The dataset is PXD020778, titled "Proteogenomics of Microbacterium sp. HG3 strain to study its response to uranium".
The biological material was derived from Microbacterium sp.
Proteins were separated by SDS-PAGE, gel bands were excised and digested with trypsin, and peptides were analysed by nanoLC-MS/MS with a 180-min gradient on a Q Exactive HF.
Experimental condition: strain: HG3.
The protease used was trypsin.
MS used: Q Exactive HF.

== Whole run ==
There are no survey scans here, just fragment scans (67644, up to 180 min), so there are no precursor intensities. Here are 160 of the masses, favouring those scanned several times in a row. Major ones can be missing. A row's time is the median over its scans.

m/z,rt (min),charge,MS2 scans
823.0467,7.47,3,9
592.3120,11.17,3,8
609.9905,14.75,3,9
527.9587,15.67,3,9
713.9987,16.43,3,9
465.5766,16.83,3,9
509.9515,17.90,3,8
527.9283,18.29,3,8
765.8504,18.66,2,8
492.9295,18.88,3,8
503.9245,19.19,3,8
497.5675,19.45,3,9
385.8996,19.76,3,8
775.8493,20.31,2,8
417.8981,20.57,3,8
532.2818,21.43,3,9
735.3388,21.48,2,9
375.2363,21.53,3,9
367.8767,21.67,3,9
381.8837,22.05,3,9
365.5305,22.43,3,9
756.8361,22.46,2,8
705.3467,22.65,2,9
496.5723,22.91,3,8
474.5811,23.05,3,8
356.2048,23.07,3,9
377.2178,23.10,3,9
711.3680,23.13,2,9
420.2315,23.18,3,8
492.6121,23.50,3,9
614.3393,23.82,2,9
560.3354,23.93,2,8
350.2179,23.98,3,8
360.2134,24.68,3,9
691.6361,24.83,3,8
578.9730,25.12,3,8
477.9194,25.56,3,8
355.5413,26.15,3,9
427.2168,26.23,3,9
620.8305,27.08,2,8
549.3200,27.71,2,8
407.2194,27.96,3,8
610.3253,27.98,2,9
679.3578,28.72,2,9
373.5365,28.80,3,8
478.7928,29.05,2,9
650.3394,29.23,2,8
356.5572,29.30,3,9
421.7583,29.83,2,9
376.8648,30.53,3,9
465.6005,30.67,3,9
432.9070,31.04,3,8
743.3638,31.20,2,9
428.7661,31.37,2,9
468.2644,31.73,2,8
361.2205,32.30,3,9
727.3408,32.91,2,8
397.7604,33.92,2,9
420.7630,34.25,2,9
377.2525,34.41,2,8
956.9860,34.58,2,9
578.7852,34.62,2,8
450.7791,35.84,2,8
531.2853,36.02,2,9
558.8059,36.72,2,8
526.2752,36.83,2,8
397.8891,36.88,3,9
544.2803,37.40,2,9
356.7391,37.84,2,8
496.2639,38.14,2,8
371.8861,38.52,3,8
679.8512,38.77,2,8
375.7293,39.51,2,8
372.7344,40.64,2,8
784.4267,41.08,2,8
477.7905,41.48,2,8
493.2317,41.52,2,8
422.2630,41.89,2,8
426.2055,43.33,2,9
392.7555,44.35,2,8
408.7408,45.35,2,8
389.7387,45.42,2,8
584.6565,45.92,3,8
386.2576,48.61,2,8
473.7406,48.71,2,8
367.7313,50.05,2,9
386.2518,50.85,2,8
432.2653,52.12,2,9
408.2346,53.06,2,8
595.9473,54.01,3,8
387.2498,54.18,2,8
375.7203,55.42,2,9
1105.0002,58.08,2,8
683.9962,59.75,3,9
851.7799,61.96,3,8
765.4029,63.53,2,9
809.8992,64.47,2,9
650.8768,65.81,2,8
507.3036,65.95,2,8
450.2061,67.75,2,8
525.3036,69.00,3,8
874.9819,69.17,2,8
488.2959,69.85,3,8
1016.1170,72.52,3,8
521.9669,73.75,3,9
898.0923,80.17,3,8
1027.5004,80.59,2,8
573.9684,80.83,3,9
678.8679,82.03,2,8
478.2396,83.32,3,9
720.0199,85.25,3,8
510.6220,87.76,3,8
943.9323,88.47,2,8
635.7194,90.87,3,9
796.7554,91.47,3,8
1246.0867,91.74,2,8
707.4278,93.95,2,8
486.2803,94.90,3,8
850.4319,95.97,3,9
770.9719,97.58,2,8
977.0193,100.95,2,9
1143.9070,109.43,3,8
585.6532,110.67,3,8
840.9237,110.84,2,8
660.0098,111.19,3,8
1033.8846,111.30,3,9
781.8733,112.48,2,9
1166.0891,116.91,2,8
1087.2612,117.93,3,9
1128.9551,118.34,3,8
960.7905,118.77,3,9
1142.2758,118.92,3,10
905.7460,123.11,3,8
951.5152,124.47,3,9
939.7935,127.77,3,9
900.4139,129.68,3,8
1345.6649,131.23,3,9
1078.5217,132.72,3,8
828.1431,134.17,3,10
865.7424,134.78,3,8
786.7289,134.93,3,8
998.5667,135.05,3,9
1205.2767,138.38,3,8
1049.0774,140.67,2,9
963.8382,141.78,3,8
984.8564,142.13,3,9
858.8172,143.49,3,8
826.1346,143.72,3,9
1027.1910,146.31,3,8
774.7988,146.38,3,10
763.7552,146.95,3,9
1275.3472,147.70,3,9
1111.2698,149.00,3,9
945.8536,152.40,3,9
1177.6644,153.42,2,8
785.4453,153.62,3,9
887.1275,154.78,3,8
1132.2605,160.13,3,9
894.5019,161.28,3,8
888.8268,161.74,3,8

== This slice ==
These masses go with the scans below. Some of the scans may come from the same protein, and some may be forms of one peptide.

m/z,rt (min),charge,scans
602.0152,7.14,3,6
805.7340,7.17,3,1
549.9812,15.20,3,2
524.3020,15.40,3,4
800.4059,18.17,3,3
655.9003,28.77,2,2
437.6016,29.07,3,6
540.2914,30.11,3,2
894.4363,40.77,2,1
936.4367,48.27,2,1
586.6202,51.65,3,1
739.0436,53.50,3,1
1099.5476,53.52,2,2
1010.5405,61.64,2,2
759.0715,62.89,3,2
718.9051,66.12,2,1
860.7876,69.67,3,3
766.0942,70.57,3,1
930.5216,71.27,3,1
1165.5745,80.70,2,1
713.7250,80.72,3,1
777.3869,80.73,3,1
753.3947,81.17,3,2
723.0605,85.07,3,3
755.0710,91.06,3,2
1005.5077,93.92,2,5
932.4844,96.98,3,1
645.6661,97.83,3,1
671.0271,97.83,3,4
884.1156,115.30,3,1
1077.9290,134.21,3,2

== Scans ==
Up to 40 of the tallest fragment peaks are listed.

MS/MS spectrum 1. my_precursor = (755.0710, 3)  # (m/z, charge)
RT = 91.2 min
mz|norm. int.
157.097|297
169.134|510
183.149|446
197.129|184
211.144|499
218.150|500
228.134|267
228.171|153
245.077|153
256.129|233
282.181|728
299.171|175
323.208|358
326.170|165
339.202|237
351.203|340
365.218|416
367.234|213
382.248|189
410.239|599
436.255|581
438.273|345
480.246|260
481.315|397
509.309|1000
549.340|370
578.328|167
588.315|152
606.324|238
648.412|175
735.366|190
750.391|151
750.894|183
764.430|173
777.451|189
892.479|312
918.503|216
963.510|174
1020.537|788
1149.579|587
Peak annotations: y2 = 218.150 | y3 = 365.218 | y4 = 436.255 | y5 = 549.340 | y6 = 648.412 | y7 = 777.451 | y8 = 892.479 | y9 = 963.510 | y10 = 1020.537 | y11 = 1149.579 | y15²⁺ = 750.391 | b2 = 157.097 | b3 = 228.134 | b5 = 438.273 | b6 = 509.309 | b9 = 764.430 | b11 = 918.503 | a6 = 481.315 | int. PV-CO = 169.134 | int. PL-CO = 183.149 | int. PV = 197.129 | int. PL = 211.144 | int. DE = 245.077 | int. PGT = 256.129 | int. APL = 282.181 | int. PVE = 326.170 | int. GAPL = 339.202 | int. PGPV = 351.203 | int. PGPVE = 480.246 | y15²⁺ 13C = 750.894
Shortlist:
1. VGAPLAPGTPGPVEGADEVIAFAK (0.99)
Protein: ATP-grasp domain-containing protein (NMQ05_06350, A0ACD4B9M2, Microbacterium maritypicum)

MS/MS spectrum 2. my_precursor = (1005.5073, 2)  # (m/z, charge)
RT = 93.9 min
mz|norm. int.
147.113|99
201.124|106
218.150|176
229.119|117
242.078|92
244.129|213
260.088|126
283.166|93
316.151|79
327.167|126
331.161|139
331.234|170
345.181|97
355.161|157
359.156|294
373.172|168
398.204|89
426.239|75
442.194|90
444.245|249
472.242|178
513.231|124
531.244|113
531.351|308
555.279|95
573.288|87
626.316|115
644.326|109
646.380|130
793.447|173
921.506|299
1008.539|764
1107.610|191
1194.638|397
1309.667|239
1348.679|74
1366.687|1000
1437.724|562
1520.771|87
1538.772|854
Peak annotations: y1 = 147.113 | y2 = 218.150 | y3 = 331.234 | y5 = 531.351 | y6 = 646.380 | y7 = 793.447 | y9 = 921.506 | y10 = 1008.539 | y11 = 1107.610 | y12 = 1194.638 | y13 = 1309.667 | y14 = 1366.687 | y15 = 1437.724 | y16 = 1538.772 | b2 = 229.119 | b3 = 316.151 | b4 = 373.172 | b5 = 472.242 | b6 = 573.288 | b7 = 644.326 | y14-H2O = 1348.679 | y16-H2O = 1520.771 | b4-H2O = 355.161 | b6-H2O = 555.279 | b7-H2O = 626.316 | a2 = 201.124 | a5 = 444.245 | int. DSG-H2O = 242.078 | int. SGV = 244.129 | int. DSG = 260.088 | int. SVSG = 331.161 | int. DSGV = 359.156
Shortlist:
1. LDSGVTAGDSVSGAFDSLLAK (0.99)
Protein: a variant or close relative of ATP-grasp domain-containing protein (NMQ05_06350, A0ACD4B9M2, Microbacterium maritypicum)

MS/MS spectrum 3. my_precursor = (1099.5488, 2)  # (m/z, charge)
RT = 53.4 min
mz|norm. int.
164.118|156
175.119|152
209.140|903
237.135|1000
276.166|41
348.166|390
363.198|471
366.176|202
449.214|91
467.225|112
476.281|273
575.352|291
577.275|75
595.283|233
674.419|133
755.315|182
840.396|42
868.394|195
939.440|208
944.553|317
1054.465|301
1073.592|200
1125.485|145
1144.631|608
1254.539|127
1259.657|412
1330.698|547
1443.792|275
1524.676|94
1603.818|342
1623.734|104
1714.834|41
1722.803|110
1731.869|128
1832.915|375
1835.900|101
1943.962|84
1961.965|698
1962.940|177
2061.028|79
Peak annotations: y1 = 175.119 | y2 = 276.166 | y3 = 363.198 | y4 = 476.281 | y5 = 575.352 | y6 = 674.419 | y9 = 944.553 | y10 = 1073.592 | y11 = 1144.631 | y12 = 1259.657 | y13 = 1330.698 | y14 = 1443.792 | y15 = 1603.818 | y16 = 1731.869 | y17 = 1832.915 | y18 = 1961.965 | y19 = 2061.028 | b2 = 237.135 | b3 = 366.176 | b4 = 467.225 | b5 = 595.283 | b6 = 755.315 | b7 = 868.394 | b8 = 939.440 | b9 = 1054.465 | b11 = 1254.539 | b14 = 1524.676 | b15 = 1623.734 | b16 = 1722.803 | b17 = 1835.900 | y16-NH3 = 1714.834 | y18-H2O = 1943.962 | b3-H2O = 348.166 | b4-H2O = 449.214 | b5-H2O = 577.275 | a2 = 209.140
Shortlist:
1. HVETQC(+57.02)LADAEGNVVVISTR (0.99)
Protein: a variant or close relative of ATP-grasp domain-containing protein (NMQ05_06350, A0ACD4B9M2, Microbacterium maritypicum)

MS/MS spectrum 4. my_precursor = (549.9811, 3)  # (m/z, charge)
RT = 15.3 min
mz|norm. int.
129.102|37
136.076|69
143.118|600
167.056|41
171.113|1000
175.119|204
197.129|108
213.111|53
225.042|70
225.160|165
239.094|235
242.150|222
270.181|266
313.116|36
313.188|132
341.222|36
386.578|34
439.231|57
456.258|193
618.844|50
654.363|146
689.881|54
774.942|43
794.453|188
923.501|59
Peak annotations: y1 = 175.119 | y4 = 456.258 | y8 = 794.453 | y13²⁺ = 618.844 | y14²⁺ = 654.363 | y15²⁺ = 689.881 | b2 = 171.113 | b3 = 270.181 | b4 = 341.222 | y4-NH3 = 439.231 | a2 = 143.118 | int. VP = 197.129 | int. AVA = 242.150 | int. AVAA = 313.188
Shortlist:
1. VAVAAGTAGRPAAVPPSR (0.90)
Protein: ATP-grasp domain-containing protein (NMQ05_06350, A0ACD4B9M2, Microbacterium maritypicum)

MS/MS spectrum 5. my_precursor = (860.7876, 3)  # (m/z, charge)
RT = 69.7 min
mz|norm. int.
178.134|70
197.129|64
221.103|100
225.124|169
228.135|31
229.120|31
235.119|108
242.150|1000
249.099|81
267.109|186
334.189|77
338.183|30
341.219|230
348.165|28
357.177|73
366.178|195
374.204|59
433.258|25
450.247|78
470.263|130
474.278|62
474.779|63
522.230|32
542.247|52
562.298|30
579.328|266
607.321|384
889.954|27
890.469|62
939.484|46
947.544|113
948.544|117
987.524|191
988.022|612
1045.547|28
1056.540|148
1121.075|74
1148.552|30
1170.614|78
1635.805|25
Peak annotations: y3 = 450.247 | y7 = 947.544 | y7²⁺ = 474.278 | y17²⁺ = 987.524 | b2 = 242.150 | b3 = 341.219 | b4 = 470.263 | b5 = 607.321 | b8 = 890.469 | b10 = 1148.552 | y8-NH3 = 1045.547 | y9-H2O²⁺ = 579.328 | b2-NH3 = 225.124 | b20-H2O²⁺ = 1121.075 | int. PV = 197.129 | int. QV = 228.135 | int. VE = 229.120 | int. HP = 235.119 | int. EH-H2O = 249.099 | int. EH = 267.109 | int. HPV = 334.189 | int. VEH-H2O = 348.165 | int. QVE = 357.177 | int. VEH = 366.178 | int. PVSEE = 542.247 | y7²⁺ 13C = 474.779 | y7 13C = 948.544
Shortlist:
1. LQVEHPVSEEVTGIDLVREQFR (0.65)
2. LQVEHPVSEEVTGLDLVREQFR (0.20)
Protein: ATP-grasp domain-containing protein (NMQ05_06350, A0ACD4B9M2, Microbacterium maritypicum)

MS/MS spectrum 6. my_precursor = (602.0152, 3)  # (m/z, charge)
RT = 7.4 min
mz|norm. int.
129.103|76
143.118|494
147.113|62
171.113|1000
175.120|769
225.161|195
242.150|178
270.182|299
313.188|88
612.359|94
Relative to scan 4, the neutral mass is about 156.10 Da heavier. The peaks in common include that scan's b2, b3 and y1. Moved by the same mass: scan 4's y4 to 612.359 (y5 here).
Peak annotations: y1 = 175.120 | y5 = 612.359 | b2 = 171.113 | b3 = 270.182 | a2 = 143.118 | int. AVA = 242.150 | int. AVAA = 313.188
Shortlist:
1. VAVAAGTAGRPAAVPPSRR (0.60)
2. other (0.40)
Protein: ATP-grasp domain-containing protein (NMQ05_06350, A0ACD4B9M2, Microbacterium maritypicum), if the peptide is right

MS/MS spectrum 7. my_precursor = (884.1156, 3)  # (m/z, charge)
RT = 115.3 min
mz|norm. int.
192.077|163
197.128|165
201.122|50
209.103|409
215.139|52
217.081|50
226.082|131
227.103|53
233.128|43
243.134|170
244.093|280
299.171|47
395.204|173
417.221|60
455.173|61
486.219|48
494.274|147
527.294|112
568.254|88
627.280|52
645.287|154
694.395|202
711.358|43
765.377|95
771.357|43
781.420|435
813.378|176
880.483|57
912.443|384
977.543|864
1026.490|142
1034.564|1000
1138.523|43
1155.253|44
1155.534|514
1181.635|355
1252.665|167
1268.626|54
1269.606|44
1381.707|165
Peak annotations: nothing assigned
Shortlist: no peptide assigned
Several fragments fit a peptide of similar m/z: FPDPTSPAVNEIEAFGPVSSIVGYR [z=3] - y3 = 395.204 | y4 = 494.274 | b6 = 645.287 | y7 = 781.420 | b8 = 813.378 | y8 = 880.483 | b9 = 912.443 | y9 = 977.543 | b10 = 1026.490 | y10 = 1034.564 | b11 = 1155.534 | y11 = 1181.635 | y12 = 1252.665 | y13 = 1381.707

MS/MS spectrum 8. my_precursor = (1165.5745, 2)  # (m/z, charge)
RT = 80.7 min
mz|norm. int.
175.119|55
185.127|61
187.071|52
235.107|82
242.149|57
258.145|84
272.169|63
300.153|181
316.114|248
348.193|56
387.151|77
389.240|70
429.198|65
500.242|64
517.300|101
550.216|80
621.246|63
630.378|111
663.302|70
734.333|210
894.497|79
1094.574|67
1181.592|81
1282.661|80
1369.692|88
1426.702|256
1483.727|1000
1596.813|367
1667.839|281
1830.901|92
Peak annotations: y3 = 389.240 | y4 = 517.300 | y5 = 630.378 | y7 = 894.497 | y9 = 1094.574 | y10 = 1181.592 | y11 = 1282.661 | y12 = 1369.692 | y13 = 1426.702 | y14 = 1483.727 | y15 = 1596.813 | y16 = 1667.839 | y17 = 1830.901 | b2 = 185.127 | b3 = 300.153 | b4 = 429.198 | b5 = 500.242 | b6 = 663.302 | b7 = 734.333 | y2-H2O = 258.145 | int. AD = 187.071 | int. AY = 235.107 | int. LQ = 242.149 | int. ADE = 316.114 | int. YAL = 348.193 | int. ADEA = 387.151
Shortlist:
1. LADEAYALGGSTSAETYLQIEK (0.99)
Protein: ATP-grasp domain-containing protein (NMQ05_06350, A0ACD4B9M2, Microbacterium maritypicum)

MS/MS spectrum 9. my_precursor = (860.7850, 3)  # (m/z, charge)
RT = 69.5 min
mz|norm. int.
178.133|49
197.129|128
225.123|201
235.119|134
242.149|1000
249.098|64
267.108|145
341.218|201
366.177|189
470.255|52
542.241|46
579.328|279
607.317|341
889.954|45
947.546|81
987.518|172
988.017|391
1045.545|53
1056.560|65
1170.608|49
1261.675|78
Peak annotations: y7 = 947.546 | y17²⁺ = 987.518 | b2 = 242.149 | b3 = 341.218 | b4 = 470.255 | b5 = 607.317 | y8-NH3 = 1045.545 | y9-H2O²⁺ = 579.328 | b2-NH3 = 225.123 | int. PV = 197.129 | int. HP = 235.119 | int. EH-H2O = 249.098 | int. EH = 267.108 | int. VEH = 366.177 | int. PVSEE = 542.241 | y17²⁺ 13C = 988.017
Shortlist:
1. LQVEHPVSEEVTGIDLVREQFR (0.45)
2. LQVEHPVSEEVTGLDLVREQFR (0.15)
3. other (0.40)
Protein: ATP-grasp domain-containing protein (NMQ05_06350, A0ACD4B9M2, Microbacterium maritypicum), if the peptide is right

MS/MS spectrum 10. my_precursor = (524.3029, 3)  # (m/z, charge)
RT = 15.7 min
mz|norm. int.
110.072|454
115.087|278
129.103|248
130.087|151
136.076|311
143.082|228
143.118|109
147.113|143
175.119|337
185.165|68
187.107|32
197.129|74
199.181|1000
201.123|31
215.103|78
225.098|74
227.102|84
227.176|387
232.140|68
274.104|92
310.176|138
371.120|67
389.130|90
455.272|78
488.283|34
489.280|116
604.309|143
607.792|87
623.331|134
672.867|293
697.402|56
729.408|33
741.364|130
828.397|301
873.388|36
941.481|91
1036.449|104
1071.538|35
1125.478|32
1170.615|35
Peak annotations: y1 = 175.119 | y4 = 488.283 | y11²⁺ = 623.331 | y12²⁺ = 672.867 | y13²⁺ = 729.408 | b2 = 227.176 | y8-H2O = 941.481 | a2 = 199.181
Shortlist:
1. IIVTGKDRAEALER (0.90)
Protein: ATP-grasp domain-containing protein (NMQ05_06350, A0ACD4B9M2, Microbacterium maritypicum)

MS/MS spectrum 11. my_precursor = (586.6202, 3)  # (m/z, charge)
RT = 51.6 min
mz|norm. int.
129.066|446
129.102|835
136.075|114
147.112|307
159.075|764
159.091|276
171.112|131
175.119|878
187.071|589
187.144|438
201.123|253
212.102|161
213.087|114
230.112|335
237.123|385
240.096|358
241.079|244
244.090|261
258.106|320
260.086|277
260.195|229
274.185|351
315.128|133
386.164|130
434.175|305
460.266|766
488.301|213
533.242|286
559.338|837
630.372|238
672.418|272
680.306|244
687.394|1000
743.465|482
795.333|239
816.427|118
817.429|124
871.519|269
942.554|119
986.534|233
Peak annotations: nothing assigned
Shortlist: no peptide assigned
Several fragments fit a peptide of similar m/z: EQGHVFDQEGAVWVR [z=3] - y1 = 175.119 | b2 = 258.106 | y2 = 274.185 | b3 = 315.128 | y3 = 460.266 | y4 = 559.338 | y5 = 630.372 | y6 = 687.394

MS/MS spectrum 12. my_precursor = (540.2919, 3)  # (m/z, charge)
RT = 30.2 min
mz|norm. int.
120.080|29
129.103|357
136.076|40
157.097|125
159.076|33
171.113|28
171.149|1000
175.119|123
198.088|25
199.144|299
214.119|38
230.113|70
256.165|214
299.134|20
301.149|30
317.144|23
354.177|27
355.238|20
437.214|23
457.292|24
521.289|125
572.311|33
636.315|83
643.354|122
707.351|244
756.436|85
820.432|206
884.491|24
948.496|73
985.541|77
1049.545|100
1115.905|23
Peak annotations: y1 = 175.119 | y4 = 521.289 | y5 = 636.315 | y6 = 707.351 | y6²⁺ = 354.177 | y7 = 820.432 | y8 = 948.496 | y9 = 1049.545 | b2 = 199.144 | b3 = 256.165 | b4 = 355.238 | y4-CH4SO = 457.292 | y5-CH4SO = 572.311 | y6-CH4SO = 643.354 | y7-CH4SO = 756.436 | y8-CH4SO = 884.491 | y9-CH4SO = 985.541 | a2 = 171.149 | int. VG-CO = 129.103 | int. VG = 157.097 | int. SA = 159.076 | int. GVG = 214.119 | int. TQ = 230.113 | int. ATQ = 301.149 | int. GSAT = 317.144
Shortlist:
1. VVGVGSATQLADAM(+15.99)KR (0.99)

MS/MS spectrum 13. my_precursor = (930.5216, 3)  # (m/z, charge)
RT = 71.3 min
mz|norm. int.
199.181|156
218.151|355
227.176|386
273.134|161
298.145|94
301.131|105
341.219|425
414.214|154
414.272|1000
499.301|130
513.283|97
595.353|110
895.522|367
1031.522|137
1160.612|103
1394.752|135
Peak annotations: y2 = 218.151 | y4 = 414.272 | y9 = 895.522 | y14 = 1394.752 | b2 = 227.176 | b3 = 341.219 | a2 = 199.181 | int. NW-CO = 273.134 | int. NW = 301.131 | int. LNW = 414.214 | int. NWLV = 513.283
Shortlist:
1. LLNWLVDVTVNKPHGAHPGVIDPVAK (0.60)
2. other (0.40)

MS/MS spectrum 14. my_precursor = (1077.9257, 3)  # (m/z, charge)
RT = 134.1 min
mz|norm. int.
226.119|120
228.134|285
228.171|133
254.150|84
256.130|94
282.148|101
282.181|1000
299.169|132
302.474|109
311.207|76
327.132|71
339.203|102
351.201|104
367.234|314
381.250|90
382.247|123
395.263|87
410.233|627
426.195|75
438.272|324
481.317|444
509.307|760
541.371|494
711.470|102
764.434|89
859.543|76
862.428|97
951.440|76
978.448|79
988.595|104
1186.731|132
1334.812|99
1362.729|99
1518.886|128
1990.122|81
Against scan 1, this peptide measures about 968.56 Da heavier. Recurring here: scan 1's b3, b5, b6 and b9. Moved by the same mass: that scan's y2 to 1186.731 (y11 here).
Peak annotations: y5 = 541.371 | y7 = 711.470 | y11 = 1186.731 | b3 = 228.134 | b5 = 438.272 | b6 = 509.307 | b9 = 764.434 | a6 = 481.317 | int. GAP = 226.119 | int. GPV = 254.150 | int. PGT = 256.130 | int. APL = 282.181 | int. GAPL = 339.203 | int. PGPV = 351.201 | int. GLPI = 381.250 | int. LPIA = 395.263
Shortlist:
1. VGAPLAPGTPGPVEGADEVIAFAKEFGLPIAIK (0.60)
2. other (0.40)
Protein: ATP-grasp domain-containing protein (NMQ05_06350, A0ACD4B9M2, Microbacterium maritypicum), if the peptide is right

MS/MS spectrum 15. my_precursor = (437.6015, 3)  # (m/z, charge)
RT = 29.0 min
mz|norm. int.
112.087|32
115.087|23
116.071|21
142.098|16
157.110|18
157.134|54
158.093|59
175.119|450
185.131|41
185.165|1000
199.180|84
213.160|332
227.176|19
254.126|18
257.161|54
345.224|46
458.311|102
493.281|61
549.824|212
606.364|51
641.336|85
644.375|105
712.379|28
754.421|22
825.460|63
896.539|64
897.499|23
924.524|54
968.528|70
Peak annotations: y1 = 175.119 | y3 = 345.224 | y4 = 458.311 | y6 = 644.375 | y9²⁺ = 493.281 | y10²⁺ = 549.824 | y11²⁺ = 606.364 | b2 = 213.160 | y1-H2O = 157.110 | y1-NH3 = 158.093 | y2-NH3 = 257.161 | y8-NH3 = 897.499 | y9-NH3 = 968.528 | a2 = 185.165 | int. LI-CO = 199.180 | int. LI = 227.176 | R-NH3 immonium = 112.087
Shortlist:
1. VLIANRGEIAVR (0.99)
Protein: ATP-grasp domain-containing protein (NMQ05_06350, A0ACD4B9M2, Microbacterium maritypicum)

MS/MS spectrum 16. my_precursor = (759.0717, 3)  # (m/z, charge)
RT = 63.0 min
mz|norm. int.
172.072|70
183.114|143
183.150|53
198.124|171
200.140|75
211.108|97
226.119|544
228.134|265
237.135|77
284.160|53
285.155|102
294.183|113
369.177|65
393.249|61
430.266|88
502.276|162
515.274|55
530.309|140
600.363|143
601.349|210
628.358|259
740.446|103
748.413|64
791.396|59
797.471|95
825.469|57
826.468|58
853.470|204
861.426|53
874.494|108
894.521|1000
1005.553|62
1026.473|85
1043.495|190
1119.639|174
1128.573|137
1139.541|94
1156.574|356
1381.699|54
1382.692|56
Peak annotations: y2 = 294.183 | y3 = 393.249 | y4 = 530.309 | y6 = 740.446 | y7 = 797.471 | y8 = 894.521 | y10 = 1119.639 | y15²⁺ = 825.469 | b2 = 228.134 | b3 = 285.155 | b10 = 1043.495 | b11 = 1156.574 | b13 = 1381.699 | y9-NH3 = 1005.553 | b2-NH3 = 211.108 | b10-NH3 = 1026.473 | b11-NH3 = 1139.541 | a2 = 200.140 | int. NG = 172.072 | int. PQ-CO = 198.124 | int. PQ = 226.119 | int. HV = 237.135 | int. PGPIH = 502.276 | int. PGRGF = 515.274 | int. PGPIHV = 601.349 | int. PGRGFL = 628.358 | b13 13C = 1382.692
Shortlist:
1. INGEDPGRGFLPQPGPIHVFK (0.99)
Protein: ATP-grasp domain-containing protein (NMQ05_06350, A0ACD4B9M2, Microbacterium maritypicum)

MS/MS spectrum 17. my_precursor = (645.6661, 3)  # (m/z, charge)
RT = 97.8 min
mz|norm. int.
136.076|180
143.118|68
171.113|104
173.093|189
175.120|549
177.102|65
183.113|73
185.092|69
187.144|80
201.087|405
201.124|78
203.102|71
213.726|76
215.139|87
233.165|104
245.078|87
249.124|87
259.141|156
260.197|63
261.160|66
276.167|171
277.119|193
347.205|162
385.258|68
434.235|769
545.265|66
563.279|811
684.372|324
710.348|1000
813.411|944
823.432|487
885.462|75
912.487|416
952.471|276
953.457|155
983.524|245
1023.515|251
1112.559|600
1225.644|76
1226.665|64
Peak annotations: y1 = 175.120 | y2 = 276.167 | y3 = 347.205 | y4 = 434.235 | y5 = 563.279 | y6 = 710.348 | y7 = 823.432 | y8 = 952.471 | y9 = 1023.515 | b2 = 171.113 | b6 = 684.372 | b7 = 813.411 | b8 = 912.487 | b9 = 983.524 | b10 = 1112.559 | b11 = 1225.644 | y2-NH3 = 259.141 | y5-H2O = 545.265 | a2 = 143.118 | int. AT = 173.093 | int. AE = 201.087 | int. LF-CO = 233.165 | int. DE = 245.078 | int. FE-CO = 249.124 | int. LF = 261.160 | int. FE = 277.119
Shortlist:
1. VARELDEVAELFESATR (0.99)
Protein: ATP-grasp domain-containing protein (NMQ05_06350, A0ACD4B9M2, Microbacterium maritypicum)

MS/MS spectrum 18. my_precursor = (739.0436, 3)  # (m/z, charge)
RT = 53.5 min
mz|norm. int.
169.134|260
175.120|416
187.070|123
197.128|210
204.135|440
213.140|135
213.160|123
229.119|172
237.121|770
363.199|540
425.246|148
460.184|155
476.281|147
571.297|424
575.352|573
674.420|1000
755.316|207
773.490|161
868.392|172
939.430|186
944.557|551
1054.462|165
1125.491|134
Peak annotations: y1 = 175.120 | y3 = 363.199 | y4 = 476.281 | y5 = 575.352 | b6 = 755.316 | b7 = 868.392 | b8 = 939.430 | b9 = 1054.462 | b10 = 1125.491 | int. C(+57.02)LAD = 460.184
Shortlist:
1. HVETQC(+57.02)LADAEGNVLVISTR with an M+3 precursor (0.85)
2. other (0.15)
Protein: ATP-grasp domain-containing protein (NMQ05_06350, A0ACD4B9M2, Microbacterium maritypicum)

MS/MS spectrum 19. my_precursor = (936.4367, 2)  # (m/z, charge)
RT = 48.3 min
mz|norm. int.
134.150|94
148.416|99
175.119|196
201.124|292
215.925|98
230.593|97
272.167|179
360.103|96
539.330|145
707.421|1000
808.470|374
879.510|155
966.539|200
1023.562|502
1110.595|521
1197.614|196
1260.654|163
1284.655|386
Peak annotations: y1 = 175.119 | y5 = 539.330 | y7 = 707.421 | y8 = 808.470 | y9 = 879.510 | y10 = 966.539 | y11 = 1023.562 | y12 = 1110.595 | y13 = 1197.614 | y14 = 1284.655 | a2 = 201.124 | int. DDE = 360.103
Shortlist:
1. DLDDESSSGSATPAGPLPR (0.99)

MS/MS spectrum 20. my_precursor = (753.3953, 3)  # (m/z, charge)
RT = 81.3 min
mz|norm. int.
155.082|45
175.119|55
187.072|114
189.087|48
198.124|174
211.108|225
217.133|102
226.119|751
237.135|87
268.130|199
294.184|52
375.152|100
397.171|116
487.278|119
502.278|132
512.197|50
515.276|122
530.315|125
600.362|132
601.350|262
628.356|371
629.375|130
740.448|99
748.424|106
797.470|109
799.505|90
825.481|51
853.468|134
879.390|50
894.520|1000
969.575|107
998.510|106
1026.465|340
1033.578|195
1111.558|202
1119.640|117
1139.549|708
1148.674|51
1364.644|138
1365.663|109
Compared with scan 16, the neutral mass is about 17.03 Da lighter. Shared peaks include scan 16's y2, y4, y6, y7, y8, y10 and y15²⁺. Shifted by that mass: that scan's b2 to 211.108, b3 to 268.130, b10 to 1026.465, b11 to 1139.549, b13 to 1364.644.
Peak annotations: y2 = 294.184 | y4 = 530.315 | y6 = 740.448 | y7 = 797.470 | y8 = 894.520 | y10 = 1119.640 | y15²⁺ = 825.481 | b2 = 211.108 | b3 = 268.130 | b4 = 397.171 | b5 = 512.197 | b9 = 879.390 | b10 = 1026.465 | b11 = 1139.549 | b13 = 1364.644 | a11 = 1111.558 | int. PG = 155.082 | int. GE = 187.072 | int. PQ-CO = 198.124 | int. PQ = 226.119 | int. HV = 237.135 | int. PGPIH = 502.278 | int. PGRGF = 515.276 | int. PGPIHV = 601.350 | int. PGRGFL = 628.356
Shortlist:
1. IN(-17.03)GEDPGRGFLPQPGPIHVFK (0.70)
2. other (0.30)
Protein: ATP-grasp domain-containing protein (NMQ05_06350, A0ACD4B9M2, Microbacterium maritypicum), if the peptide is right

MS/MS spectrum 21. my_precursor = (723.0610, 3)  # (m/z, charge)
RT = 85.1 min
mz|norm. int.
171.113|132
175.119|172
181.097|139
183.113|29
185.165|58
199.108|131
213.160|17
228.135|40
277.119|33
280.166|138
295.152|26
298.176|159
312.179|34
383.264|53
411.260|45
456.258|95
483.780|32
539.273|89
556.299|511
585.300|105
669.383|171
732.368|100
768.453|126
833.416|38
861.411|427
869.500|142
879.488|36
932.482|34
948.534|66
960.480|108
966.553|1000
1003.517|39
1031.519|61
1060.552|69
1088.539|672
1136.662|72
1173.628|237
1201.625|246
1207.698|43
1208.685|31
Peak annotations: y1 = 175.119 | y2 = 312.179 | y4 = 556.299 | y5 = 669.383 | y6 = 768.453 | y7 = 869.500 | y8 = 966.553 | y8²⁺ = 483.780 | y10 = 1136.662 | y11 = 1207.698 | b4 = 456.258 | b5 = 585.300 | b6 = 732.368 | b7 = 861.411 | b8 = 960.480 | b9 = 1031.519 | b10 = 1088.539 | b11 = 1201.625 | y2-NH3 = 295.152 | y4-NH3 = 539.273 | y8-H2O = 948.534 | a7 = 833.416 | a8 = 932.482 | a9 = 1003.517 | a11 = 1173.628 | int. VA = 171.113 | int. PT-H2O = 181.097 | int. VI-CO = 185.165 | int. PT = 199.108 | int. VI = 213.160 | int. VAG = 228.135 | int. EF = 277.119 | int. PTV-H2O = 280.166 | int. PTV = 298.176 | int. LPTV = 411.260
Shortlist:
1. RALDEFEVAGLPTVIPFHR (0.50)
2. RALDEFEVAGLPTVLPFHR (0.50)
Protein: ATP-grasp domain-containing protein (NMQ05_06350, A0ACD4B9M2, Microbacterium maritypicum)

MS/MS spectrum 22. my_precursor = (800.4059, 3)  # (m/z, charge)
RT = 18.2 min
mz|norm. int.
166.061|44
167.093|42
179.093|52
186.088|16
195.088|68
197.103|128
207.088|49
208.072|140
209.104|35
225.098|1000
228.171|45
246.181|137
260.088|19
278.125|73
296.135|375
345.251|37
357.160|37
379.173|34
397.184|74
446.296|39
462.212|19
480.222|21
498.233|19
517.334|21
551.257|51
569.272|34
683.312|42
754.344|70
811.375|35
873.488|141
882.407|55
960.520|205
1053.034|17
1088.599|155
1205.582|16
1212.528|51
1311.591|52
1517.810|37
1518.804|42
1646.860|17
Peak annotations: y2 = 246.181 | y3 = 345.251 | y4 = 446.296 | y5 = 517.334 | y8 = 873.488 | y9 = 960.520 | y15 = 1517.810 | b2 = 225.098 | b3 = 296.135 | b4 = 397.184 | b5 = 498.233 | b6 = 569.272 | b7 = 683.312 | b8 = 754.344 | b9 = 811.375 | b10 = 882.407 | b14 = 1212.528 | b15 = 1311.591 | y2-H2O = 228.171 | b2-H2O = 207.088 | b3-H2O = 278.125 | b4-H2O = 379.173 | b5-H2O = 480.222 | b6-H2O = 551.257 | a2 = 197.103 | int. AN = 186.088 | int. HA = 209.104 | int. SGD = 260.088 | int. PMQ = 357.160 | y15 13C = 1518.804
Shortlist:
1. SHATTANAGASGDAVKSPMQATVVK (0.99)
Protein: ATP-grasp domain-containing protein (NMQ05_06350, A0ACD4B9M2, Microbacterium maritypicum)

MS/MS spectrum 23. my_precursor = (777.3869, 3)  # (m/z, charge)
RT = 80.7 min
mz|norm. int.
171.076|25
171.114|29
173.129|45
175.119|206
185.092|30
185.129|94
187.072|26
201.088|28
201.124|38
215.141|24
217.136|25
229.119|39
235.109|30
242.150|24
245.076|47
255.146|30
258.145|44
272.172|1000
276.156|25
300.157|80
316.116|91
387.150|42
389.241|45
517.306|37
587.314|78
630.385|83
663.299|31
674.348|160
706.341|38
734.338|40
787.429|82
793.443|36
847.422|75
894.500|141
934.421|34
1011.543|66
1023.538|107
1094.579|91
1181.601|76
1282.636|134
Same neutral mass as scan 8, at another charge and at about the same time. The peaks in common include that scan's b7, y3, y4, y5, y7, y9, y10 and y11.
Peak annotations: y2 = 276.156 | y3 = 389.241 | y4 = 517.306 | y5 = 630.385 | y6 = 793.443 | y7 = 894.500 | y8 = 1023.538 | y9 = 1094.579 | y10 = 1181.601 | y11 = 1282.636 | b2 = 185.129 | b3 = 300.157 | b6 = 663.299 | b7 = 734.338 | b8 = 847.422 | y2-H2O = 258.145 | a7 = 706.341 | int. ALG = 242.150 | int. ADE = 316.116 | int. ADEA = 387.150
Shortlist:
1. LADEAYALGGSTSAETYLQIEK (0.99)
Protein: ATP-grasp domain-containing protein (NMQ05_06350, A0ACD4B9M2, Microbacterium maritypicum)

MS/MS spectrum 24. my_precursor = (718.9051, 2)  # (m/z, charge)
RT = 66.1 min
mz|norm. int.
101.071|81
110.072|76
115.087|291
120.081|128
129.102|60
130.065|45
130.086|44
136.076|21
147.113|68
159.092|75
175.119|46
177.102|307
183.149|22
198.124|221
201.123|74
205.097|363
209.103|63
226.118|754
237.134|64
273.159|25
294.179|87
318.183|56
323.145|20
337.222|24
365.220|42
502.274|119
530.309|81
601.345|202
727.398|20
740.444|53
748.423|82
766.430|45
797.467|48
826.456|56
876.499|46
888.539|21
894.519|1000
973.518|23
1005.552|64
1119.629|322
Relative to scan 16, the neutral mass is about 838.40 Da lighter. The peaks in common include scan 16's y2, y4, y6, y7, y8 and y10. Shifted by that mass: scan 16's b10 to 205.097 (b2 here), b11 to 318.183 (b3 here).
Peak annotations: y1 = 147.113 | y2 = 294.179 | y4 = 530.309 | y6 = 740.444 | y7 = 797.467 | y8 = 894.519 | y10 = 1119.629 | b2 = 205.097 | b3 = 318.183 | y1-H2O = 129.102 | y1-NH3 = 130.086 | y9-NH3 = 1005.552 | a2 = 177.102 | int. PQ-CO = 198.124 | int. PQ = 226.118 | int. HV = 237.134 | int. PGPI = 365.220 | int. PGPIH = 502.274 | int. PGPIHV = 601.345 | Q immonium = 101.071 | H immonium = 110.072 | F immonium = 120.081
Shortlist:
1. GFLPQPGPIHVFK (0.99)
Protein: ATP-grasp domain-containing protein (NMQ05_06350, A0ACD4B9M2, Microbacterium maritypicum)

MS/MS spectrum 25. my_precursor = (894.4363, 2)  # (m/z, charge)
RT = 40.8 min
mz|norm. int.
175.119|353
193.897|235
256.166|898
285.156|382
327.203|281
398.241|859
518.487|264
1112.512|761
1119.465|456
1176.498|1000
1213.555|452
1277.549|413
Peak annotations: y1 = 175.119 | y9 = 1119.465 | y10 = 1176.498 | y11 = 1277.549 | b3 = 256.166 | b4 = 327.203 | b5 = 398.241
Shortlist:
1. AAIAALTGPQDEAEQM(+15.99)R (0.90)

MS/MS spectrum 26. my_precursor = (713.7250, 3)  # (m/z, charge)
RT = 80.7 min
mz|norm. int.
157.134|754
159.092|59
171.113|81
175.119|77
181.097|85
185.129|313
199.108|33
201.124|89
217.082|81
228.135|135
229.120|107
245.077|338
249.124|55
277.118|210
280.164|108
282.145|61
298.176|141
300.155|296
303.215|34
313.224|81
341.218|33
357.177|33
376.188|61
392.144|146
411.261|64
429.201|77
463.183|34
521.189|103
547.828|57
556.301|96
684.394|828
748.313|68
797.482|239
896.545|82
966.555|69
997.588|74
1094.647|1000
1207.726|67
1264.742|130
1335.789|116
Peak annotations: y2 = 303.215 | y5 = 684.394 | y6 = 797.482 | y7 = 896.545 | y8 = 997.588 | y9 = 1094.647 | y9²⁺ = 547.828 | y10 = 1207.726 | y11 = 1264.742 | y12 = 1335.789 | b2 = 185.129 | b3 = 300.155 | b4 = 429.201 | b3-H2O = 282.145 | a2 = 157.134 | int. VA = 171.113 | int. PT-H2O = 181.097 | int. PT = 199.108 | int. TV = 201.124 | int. DE-CO = 217.082 | int. VAG = 228.135 | int. LD = 229.120 | int. DE = 245.077 | int. EF-CO = 249.124 | int. EF = 277.118 | int. PTV-H2O = 280.164 | int. PTV = 298.176 | int. VAGL = 341.218 | int. EVAG = 357.177 | int. FEV = 376.188 | int. DEF = 392.144 | int. LPTV = 411.261 | int. DEFE = 521.189
Shortlist:
1. ALDEFEVAGLPTVIPFHRK (0.50)
2. ALDEFEVAGLPTVLPFHRK (0.50)
Protein: ATP-grasp domain-containing protein (NMQ05_06350, A0ACD4B9M2, Microbacterium maritypicum)

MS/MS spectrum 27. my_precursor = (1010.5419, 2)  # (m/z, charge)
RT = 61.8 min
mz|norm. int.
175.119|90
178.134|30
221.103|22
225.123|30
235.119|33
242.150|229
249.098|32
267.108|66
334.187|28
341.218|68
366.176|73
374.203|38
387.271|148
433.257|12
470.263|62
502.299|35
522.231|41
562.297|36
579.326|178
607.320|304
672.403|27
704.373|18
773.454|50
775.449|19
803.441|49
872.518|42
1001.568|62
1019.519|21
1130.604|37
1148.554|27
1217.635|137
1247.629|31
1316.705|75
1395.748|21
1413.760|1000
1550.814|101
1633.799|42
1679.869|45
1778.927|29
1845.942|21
Peak annotations: y1 = 175.119 | y3 = 387.271 | y4 = 502.299 | y6 = 672.403 | y7 = 773.454 | y8 = 872.518 | y9 = 1001.568 | y10 = 1130.604 | y11 = 1217.635 | y12 = 1316.705 | y13 = 1413.760 | y14 = 1550.814 | y15 = 1679.869 | y16 = 1778.927 | b2 = 242.150 | b3 = 341.218 | b4 = 470.263 | b5 = 607.320 | b6 = 704.373 | b7 = 803.441 | b9 = 1019.519 | b10 = 1148.554 | b11 = 1247.629 | b15 = 1633.799 | b17 = 1845.942 | y13-H2O = 1395.748 | b2-NH3 = 225.123 | a5 = 579.326 | a7 = 775.449 | int. HP = 235.119 | int. EH-H2O = 249.098 | int. EH = 267.108 | int. HPV = 334.187 | int. VEH = 366.176
Shortlist:
1. LQVEHPVSEEVTGIDLVR (0.75)
2. LQVEHPVSEEVTGLDLVR (0.25)
Protein: ATP-grasp domain-containing protein (NMQ05_06350, A0ACD4B9M2, Microbacterium maritypicum)

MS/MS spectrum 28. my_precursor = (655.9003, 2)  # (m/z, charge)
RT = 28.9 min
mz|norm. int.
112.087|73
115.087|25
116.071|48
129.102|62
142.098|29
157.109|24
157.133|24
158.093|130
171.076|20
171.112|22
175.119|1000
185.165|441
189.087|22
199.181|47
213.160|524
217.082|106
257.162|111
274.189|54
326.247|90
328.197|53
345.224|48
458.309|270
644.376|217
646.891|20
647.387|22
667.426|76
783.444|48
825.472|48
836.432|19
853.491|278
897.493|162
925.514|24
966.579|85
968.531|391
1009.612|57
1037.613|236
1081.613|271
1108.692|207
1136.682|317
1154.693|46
The same neutral mass as scan 15, in a different charge state and at about the same time. Recurring here: that scan's b2, y1, y3, y4 and y6.
Peak annotations: y1 = 175.119 | y2 = 274.189 | y3 = 345.224 | y4 = 458.309 | y6 = 644.376 | b2 = 213.160 | b3 = 326.247 | b6 = 667.426 | b8 = 853.491 | b9 = 966.579 | b10 = 1037.613 | b11 = 1136.682 | y1-H2O = 157.109 | y1-NH3 = 158.093 | y2-NH3 = 257.162 | y3-NH3 = 328.197 | y7-NH3 = 783.444 | y8-NH3 = 897.493 | y9-NH3 = 968.531 | y10-NH3 = 1081.613 | a2 = 185.165 | a10 = 1009.612 | a11 = 1108.692 | prec-H2O²⁺ = 646.891 | prec-NH3²⁺ = 647.387 | int. AV = 171.112 | R-NH3 immonium = 112.087
Shortlist:
1. VLIANRGEIAVR (0.99)
Protein: ATP-grasp domain-containing protein (NMQ05_06350, A0ACD4B9M2, Microbacterium maritypicum)

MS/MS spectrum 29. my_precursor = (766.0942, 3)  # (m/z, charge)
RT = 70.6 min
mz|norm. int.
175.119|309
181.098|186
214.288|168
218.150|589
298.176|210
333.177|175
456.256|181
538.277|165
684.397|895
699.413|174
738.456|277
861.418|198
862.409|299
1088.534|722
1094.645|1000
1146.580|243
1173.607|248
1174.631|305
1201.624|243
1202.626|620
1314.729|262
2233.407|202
Peak annotations: y5 = 684.397 | y9 = 1094.645 | b4 = 456.256 | b7 = 861.418 | b10 = 1088.534 | b11 = 1201.624 | int. PTV = 298.176 | b11 13C = 1202.626
Shortlist:
1. RALDEFEVAGLPTVIPFHRK with an M+1 precursor (0.70)
2. RALDEFEVAGLPTVLPFHRK with an M+1 precursor (0.15)
Protein: ATP-grasp domain-containing protein (NMQ05_06350, A0ACD4B9M2, Microbacterium maritypicum)

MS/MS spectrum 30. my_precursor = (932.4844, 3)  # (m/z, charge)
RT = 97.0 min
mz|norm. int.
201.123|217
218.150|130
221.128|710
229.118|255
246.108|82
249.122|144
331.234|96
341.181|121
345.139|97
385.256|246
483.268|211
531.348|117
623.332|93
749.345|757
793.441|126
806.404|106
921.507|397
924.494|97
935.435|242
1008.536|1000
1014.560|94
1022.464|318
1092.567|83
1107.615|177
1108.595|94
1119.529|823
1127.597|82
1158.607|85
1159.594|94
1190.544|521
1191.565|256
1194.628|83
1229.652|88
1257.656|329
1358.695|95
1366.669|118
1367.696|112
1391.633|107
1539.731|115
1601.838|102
Compared with scan 2, the neutral mass is about 785.43 Da heavier. Recurring here: that scan's y3, y5, y7, y9, y10, y11, y12 and y14. Shifted by that mass: that scan's b4 to 1158.607 (b12 here), b5 to 1257.656 (b13 here), b6 to 1358.695 (b14 here).
Peak annotations: y2 = 218.150 | y3 = 331.234 | y5 = 531.348 | y7 = 793.441 | y9 = 921.507 | y10 = 1008.536 | y11 = 1107.615 | y12 = 1194.628 | y14 = 1366.669 | b2 = 249.122 | b12 = 1158.607 | b13 = 1257.656 | b14 = 1358.695 | y2-NH3 = 201.123 | y24-H2O²⁺ = 1159.594 | a2 = 221.128 | int. LD = 229.118 | int. TAGD = 345.139
Shortlist:
1. TFGGPGIRLDSGVTAGDSVSGAFDSLLAK (0.90)
Protein: a variant or close relative of ATP-grasp domain-containing protein (NMQ05_06350, A0ACD4B9M2, Microbacterium maritypicum)

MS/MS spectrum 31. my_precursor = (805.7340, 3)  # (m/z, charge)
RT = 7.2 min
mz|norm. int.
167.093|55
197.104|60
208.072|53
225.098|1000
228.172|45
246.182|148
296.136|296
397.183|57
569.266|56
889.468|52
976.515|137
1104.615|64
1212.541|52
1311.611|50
Against scan 22, the neutral mass is about 15.98 Da heavier. Recurring here: scan 22's b2, b3, b4, b6, b14, b15 and y2. Moved by the same mass: scan 22's y8 to 889.468, y9 to 976.515.
Peak annotations: y2 = 246.182 | y8 = 889.468 | y9 = 976.515 | y10 = 1104.615 | b2 = 225.098 | b3 = 296.136 | b4 = 397.183 | b6 = 569.266 | b14 = 1212.541 | b15 = 1311.611 | y2-H2O = 228.172 | a2 = 197.104
Shortlist:
1. SHATTANAGASGDAVKSPM(+15.99)QATVVK (0.90)
Protein: ATP-grasp domain-containing protein (NMQ05_06350, A0ACD4B9M2, Microbacterium maritypicum)

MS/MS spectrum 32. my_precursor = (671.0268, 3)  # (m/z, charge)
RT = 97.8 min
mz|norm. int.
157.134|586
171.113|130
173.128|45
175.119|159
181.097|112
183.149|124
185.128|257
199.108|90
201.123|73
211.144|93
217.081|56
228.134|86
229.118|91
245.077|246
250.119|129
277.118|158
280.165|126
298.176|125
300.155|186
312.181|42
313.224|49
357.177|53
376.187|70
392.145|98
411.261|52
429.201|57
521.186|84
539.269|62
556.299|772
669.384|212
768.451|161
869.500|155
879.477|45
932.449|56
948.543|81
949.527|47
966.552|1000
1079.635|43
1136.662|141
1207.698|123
Peak annotations: y1 = 175.119 | y2 = 312.181 | y4 = 556.299 | y5 = 669.384 | y6 = 768.451 | y7 = 869.500 | y8 = 966.552 | y9 = 1079.635 | y10 = 1136.662 | y11 = 1207.698 | b2 = 185.128 | b3 = 300.155 | b4 = 429.201 | y4-NH3 = 539.269 | y8-H2O = 948.543 | y8-NH3 = 949.527 | a2 = 157.134 | int. VA = 171.113 | int. TV-CO = 173.128 | int. PT-H2O = 181.097 | int. LP-CO = 183.149 | int. PT = 199.108 | int. TV = 201.123 | int. LP = 211.144 | int. DE-CO = 217.081 | int. VAG = 228.134 | int. LD = 229.118 | int. DE = 245.077 | int. EF = 277.118 | int. PTV-H2O = 280.165 | int. PTV = 298.176 | int. EVAG = 357.177 | int. FEV = 376.187 | int. DEF = 392.145 | int. LPTV = 411.261 | int. DEFE = 521.186
Shortlist:
1. ALDEFEVAGLPTVIPFHR (0.50)
2. ALDEFEVAGLPTVLPFHR (0.50)
Protein: ATP-grasp domain-containing protein (NMQ05_06350, A0ACD4B9M2, Microbacterium maritypicum)

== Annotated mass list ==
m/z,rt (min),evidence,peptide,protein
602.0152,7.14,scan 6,VAVAAGTAGRPAAVPPSRR (uncertain),"ATP-grasp domain-containing protein (A0ACD4B9M2), if the peptide is right"
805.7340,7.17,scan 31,SHATTANAGASGDAVKSPM(+15.99)QATVVK,ATP-grasp domain-containing protein (A0ACD4B9M2)
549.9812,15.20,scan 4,VAVAAGTAGRPAAVPPSR,ATP-grasp domain-containing protein (A0ACD4B9M2)
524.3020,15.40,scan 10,IIVTGKDRAEALER,ATP-grasp domain-containing protein (A0ACD4B9M2)
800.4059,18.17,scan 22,SHATTANAGASGDAVKSPMQATVVK,ATP-grasp domain-containing protein (A0ACD4B9M2)
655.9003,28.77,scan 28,VLIANRGEIAVR,ATP-grasp domain-containing protein (A0ACD4B9M2)
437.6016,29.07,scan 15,VLIANRGEIAVR,ATP-grasp domain-containing protein (A0ACD4B9M2)
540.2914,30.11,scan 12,VVGVGSATQLADAM(+15.99)KR,-
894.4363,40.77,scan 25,AAIAALTGPQDEAEQM(+15.99)R,-
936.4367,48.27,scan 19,DLDDESSSGSATPAGPLPR,-
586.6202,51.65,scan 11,unlabelled,-
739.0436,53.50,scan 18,HVETQC(+57.02)LADAEGNVLVISTR with an M+3 precursor,ATP-grasp domain-containing protein (A0ACD4B9M2)
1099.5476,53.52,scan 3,HVETQC(+57.02)LADAEGNVVVISTR,a variant or close relative of ATP-grasp domain-containing protein (A0ACD4B9M2)
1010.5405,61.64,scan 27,LQVEHPVSEEVTGIDLVR (I or L uncertain),ATP-grasp domain-containing protein (A0ACD4B9M2)
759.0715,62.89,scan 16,INGEDPGRGFLPQPGPIHVFK,ATP-grasp domain-containing protein (A0ACD4B9M2)
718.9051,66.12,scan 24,GFLPQPGPIHVFK,ATP-grasp domain-containing protein (A0ACD4B9M2)
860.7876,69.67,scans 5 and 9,LQVEHPVSEEVTGIDLVREQFR (I or L uncertain),ATP-grasp domain-containing protein (A0ACD4B9M2)
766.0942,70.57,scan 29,RALDEFEVAGLPTVIPFHRK with an M+1 precursor (I or L uncertain),ATP-grasp domain-containing protein (A0ACD4B9M2)
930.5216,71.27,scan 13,LLNWLVDVTVNKPHGAHPGVIDPVAK (uncertain),-
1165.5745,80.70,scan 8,LADEAYALGGSTSAETYLQIEK,ATP-grasp domain-containing protein (A0ACD4B9M2)
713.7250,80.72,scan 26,ALDEFEVAGLPTVIPFHRK (I or L uncertain),ATP-grasp domain-containing protein (A0ACD4B9M2)
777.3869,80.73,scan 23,LADEAYALGGSTSAETYLQIEK,ATP-grasp domain-containing protein (A0ACD4B9M2)
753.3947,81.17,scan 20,IN(-17.03)GEDPGRGFLPQPGPIHVFK (uncertain),"ATP-grasp domain-containing protein (A0ACD4B9M2), if the peptide is right"
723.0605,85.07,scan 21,RALDEFEVAGLPTVIPFHR (I or L uncertain),ATP-grasp domain-containing protein (A0ACD4B9M2)
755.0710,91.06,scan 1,VGAPLAPGTPGPVEGADEVIAFAK,ATP-grasp domain-containing protein (A0ACD4B9M2)
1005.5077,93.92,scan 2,LDSGVTAGDSVSGAFDSLLAK,a variant or close relative of ATP-grasp domain-containing protein (A0ACD4B9M2)
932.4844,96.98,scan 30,TFGGPGIRLDSGVTAGDSVSGAFDSLLAK,a variant or close relative of ATP-grasp domain-containing protein (A0ACD4B9M2)
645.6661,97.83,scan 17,VARELDEVAELFESATR,ATP-grasp domain-containing protein (A0ACD4B9M2)
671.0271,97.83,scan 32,ALDEFEVAGLPTVIPFHR (I or L uncertain),ATP-grasp domain-containing protein (A0ACD4B9M2)
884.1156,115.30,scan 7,unlabelled,-
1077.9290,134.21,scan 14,VGAPLAPGTPGPVEGADEVIAFAKEFGLPIAIK (uncertain),"ATP-grasp domain-containing protein (A0ACD4B9M2), if the peptide is right"

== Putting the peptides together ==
- Scans 1, 2, 3, 4, 5, 8, 10, 15, 16, 17, 18, 21, 22, 23, 24, 26, 27, 28, 29, 30, 31 and 32: 19 peptides of ATP-grasp domain-containing protein (NMQ05_06350, A0ACD4B9M2, Microbacterium maritypicum) or of its close relatives. Scans 6, 9, 14 and 20 may belong here too.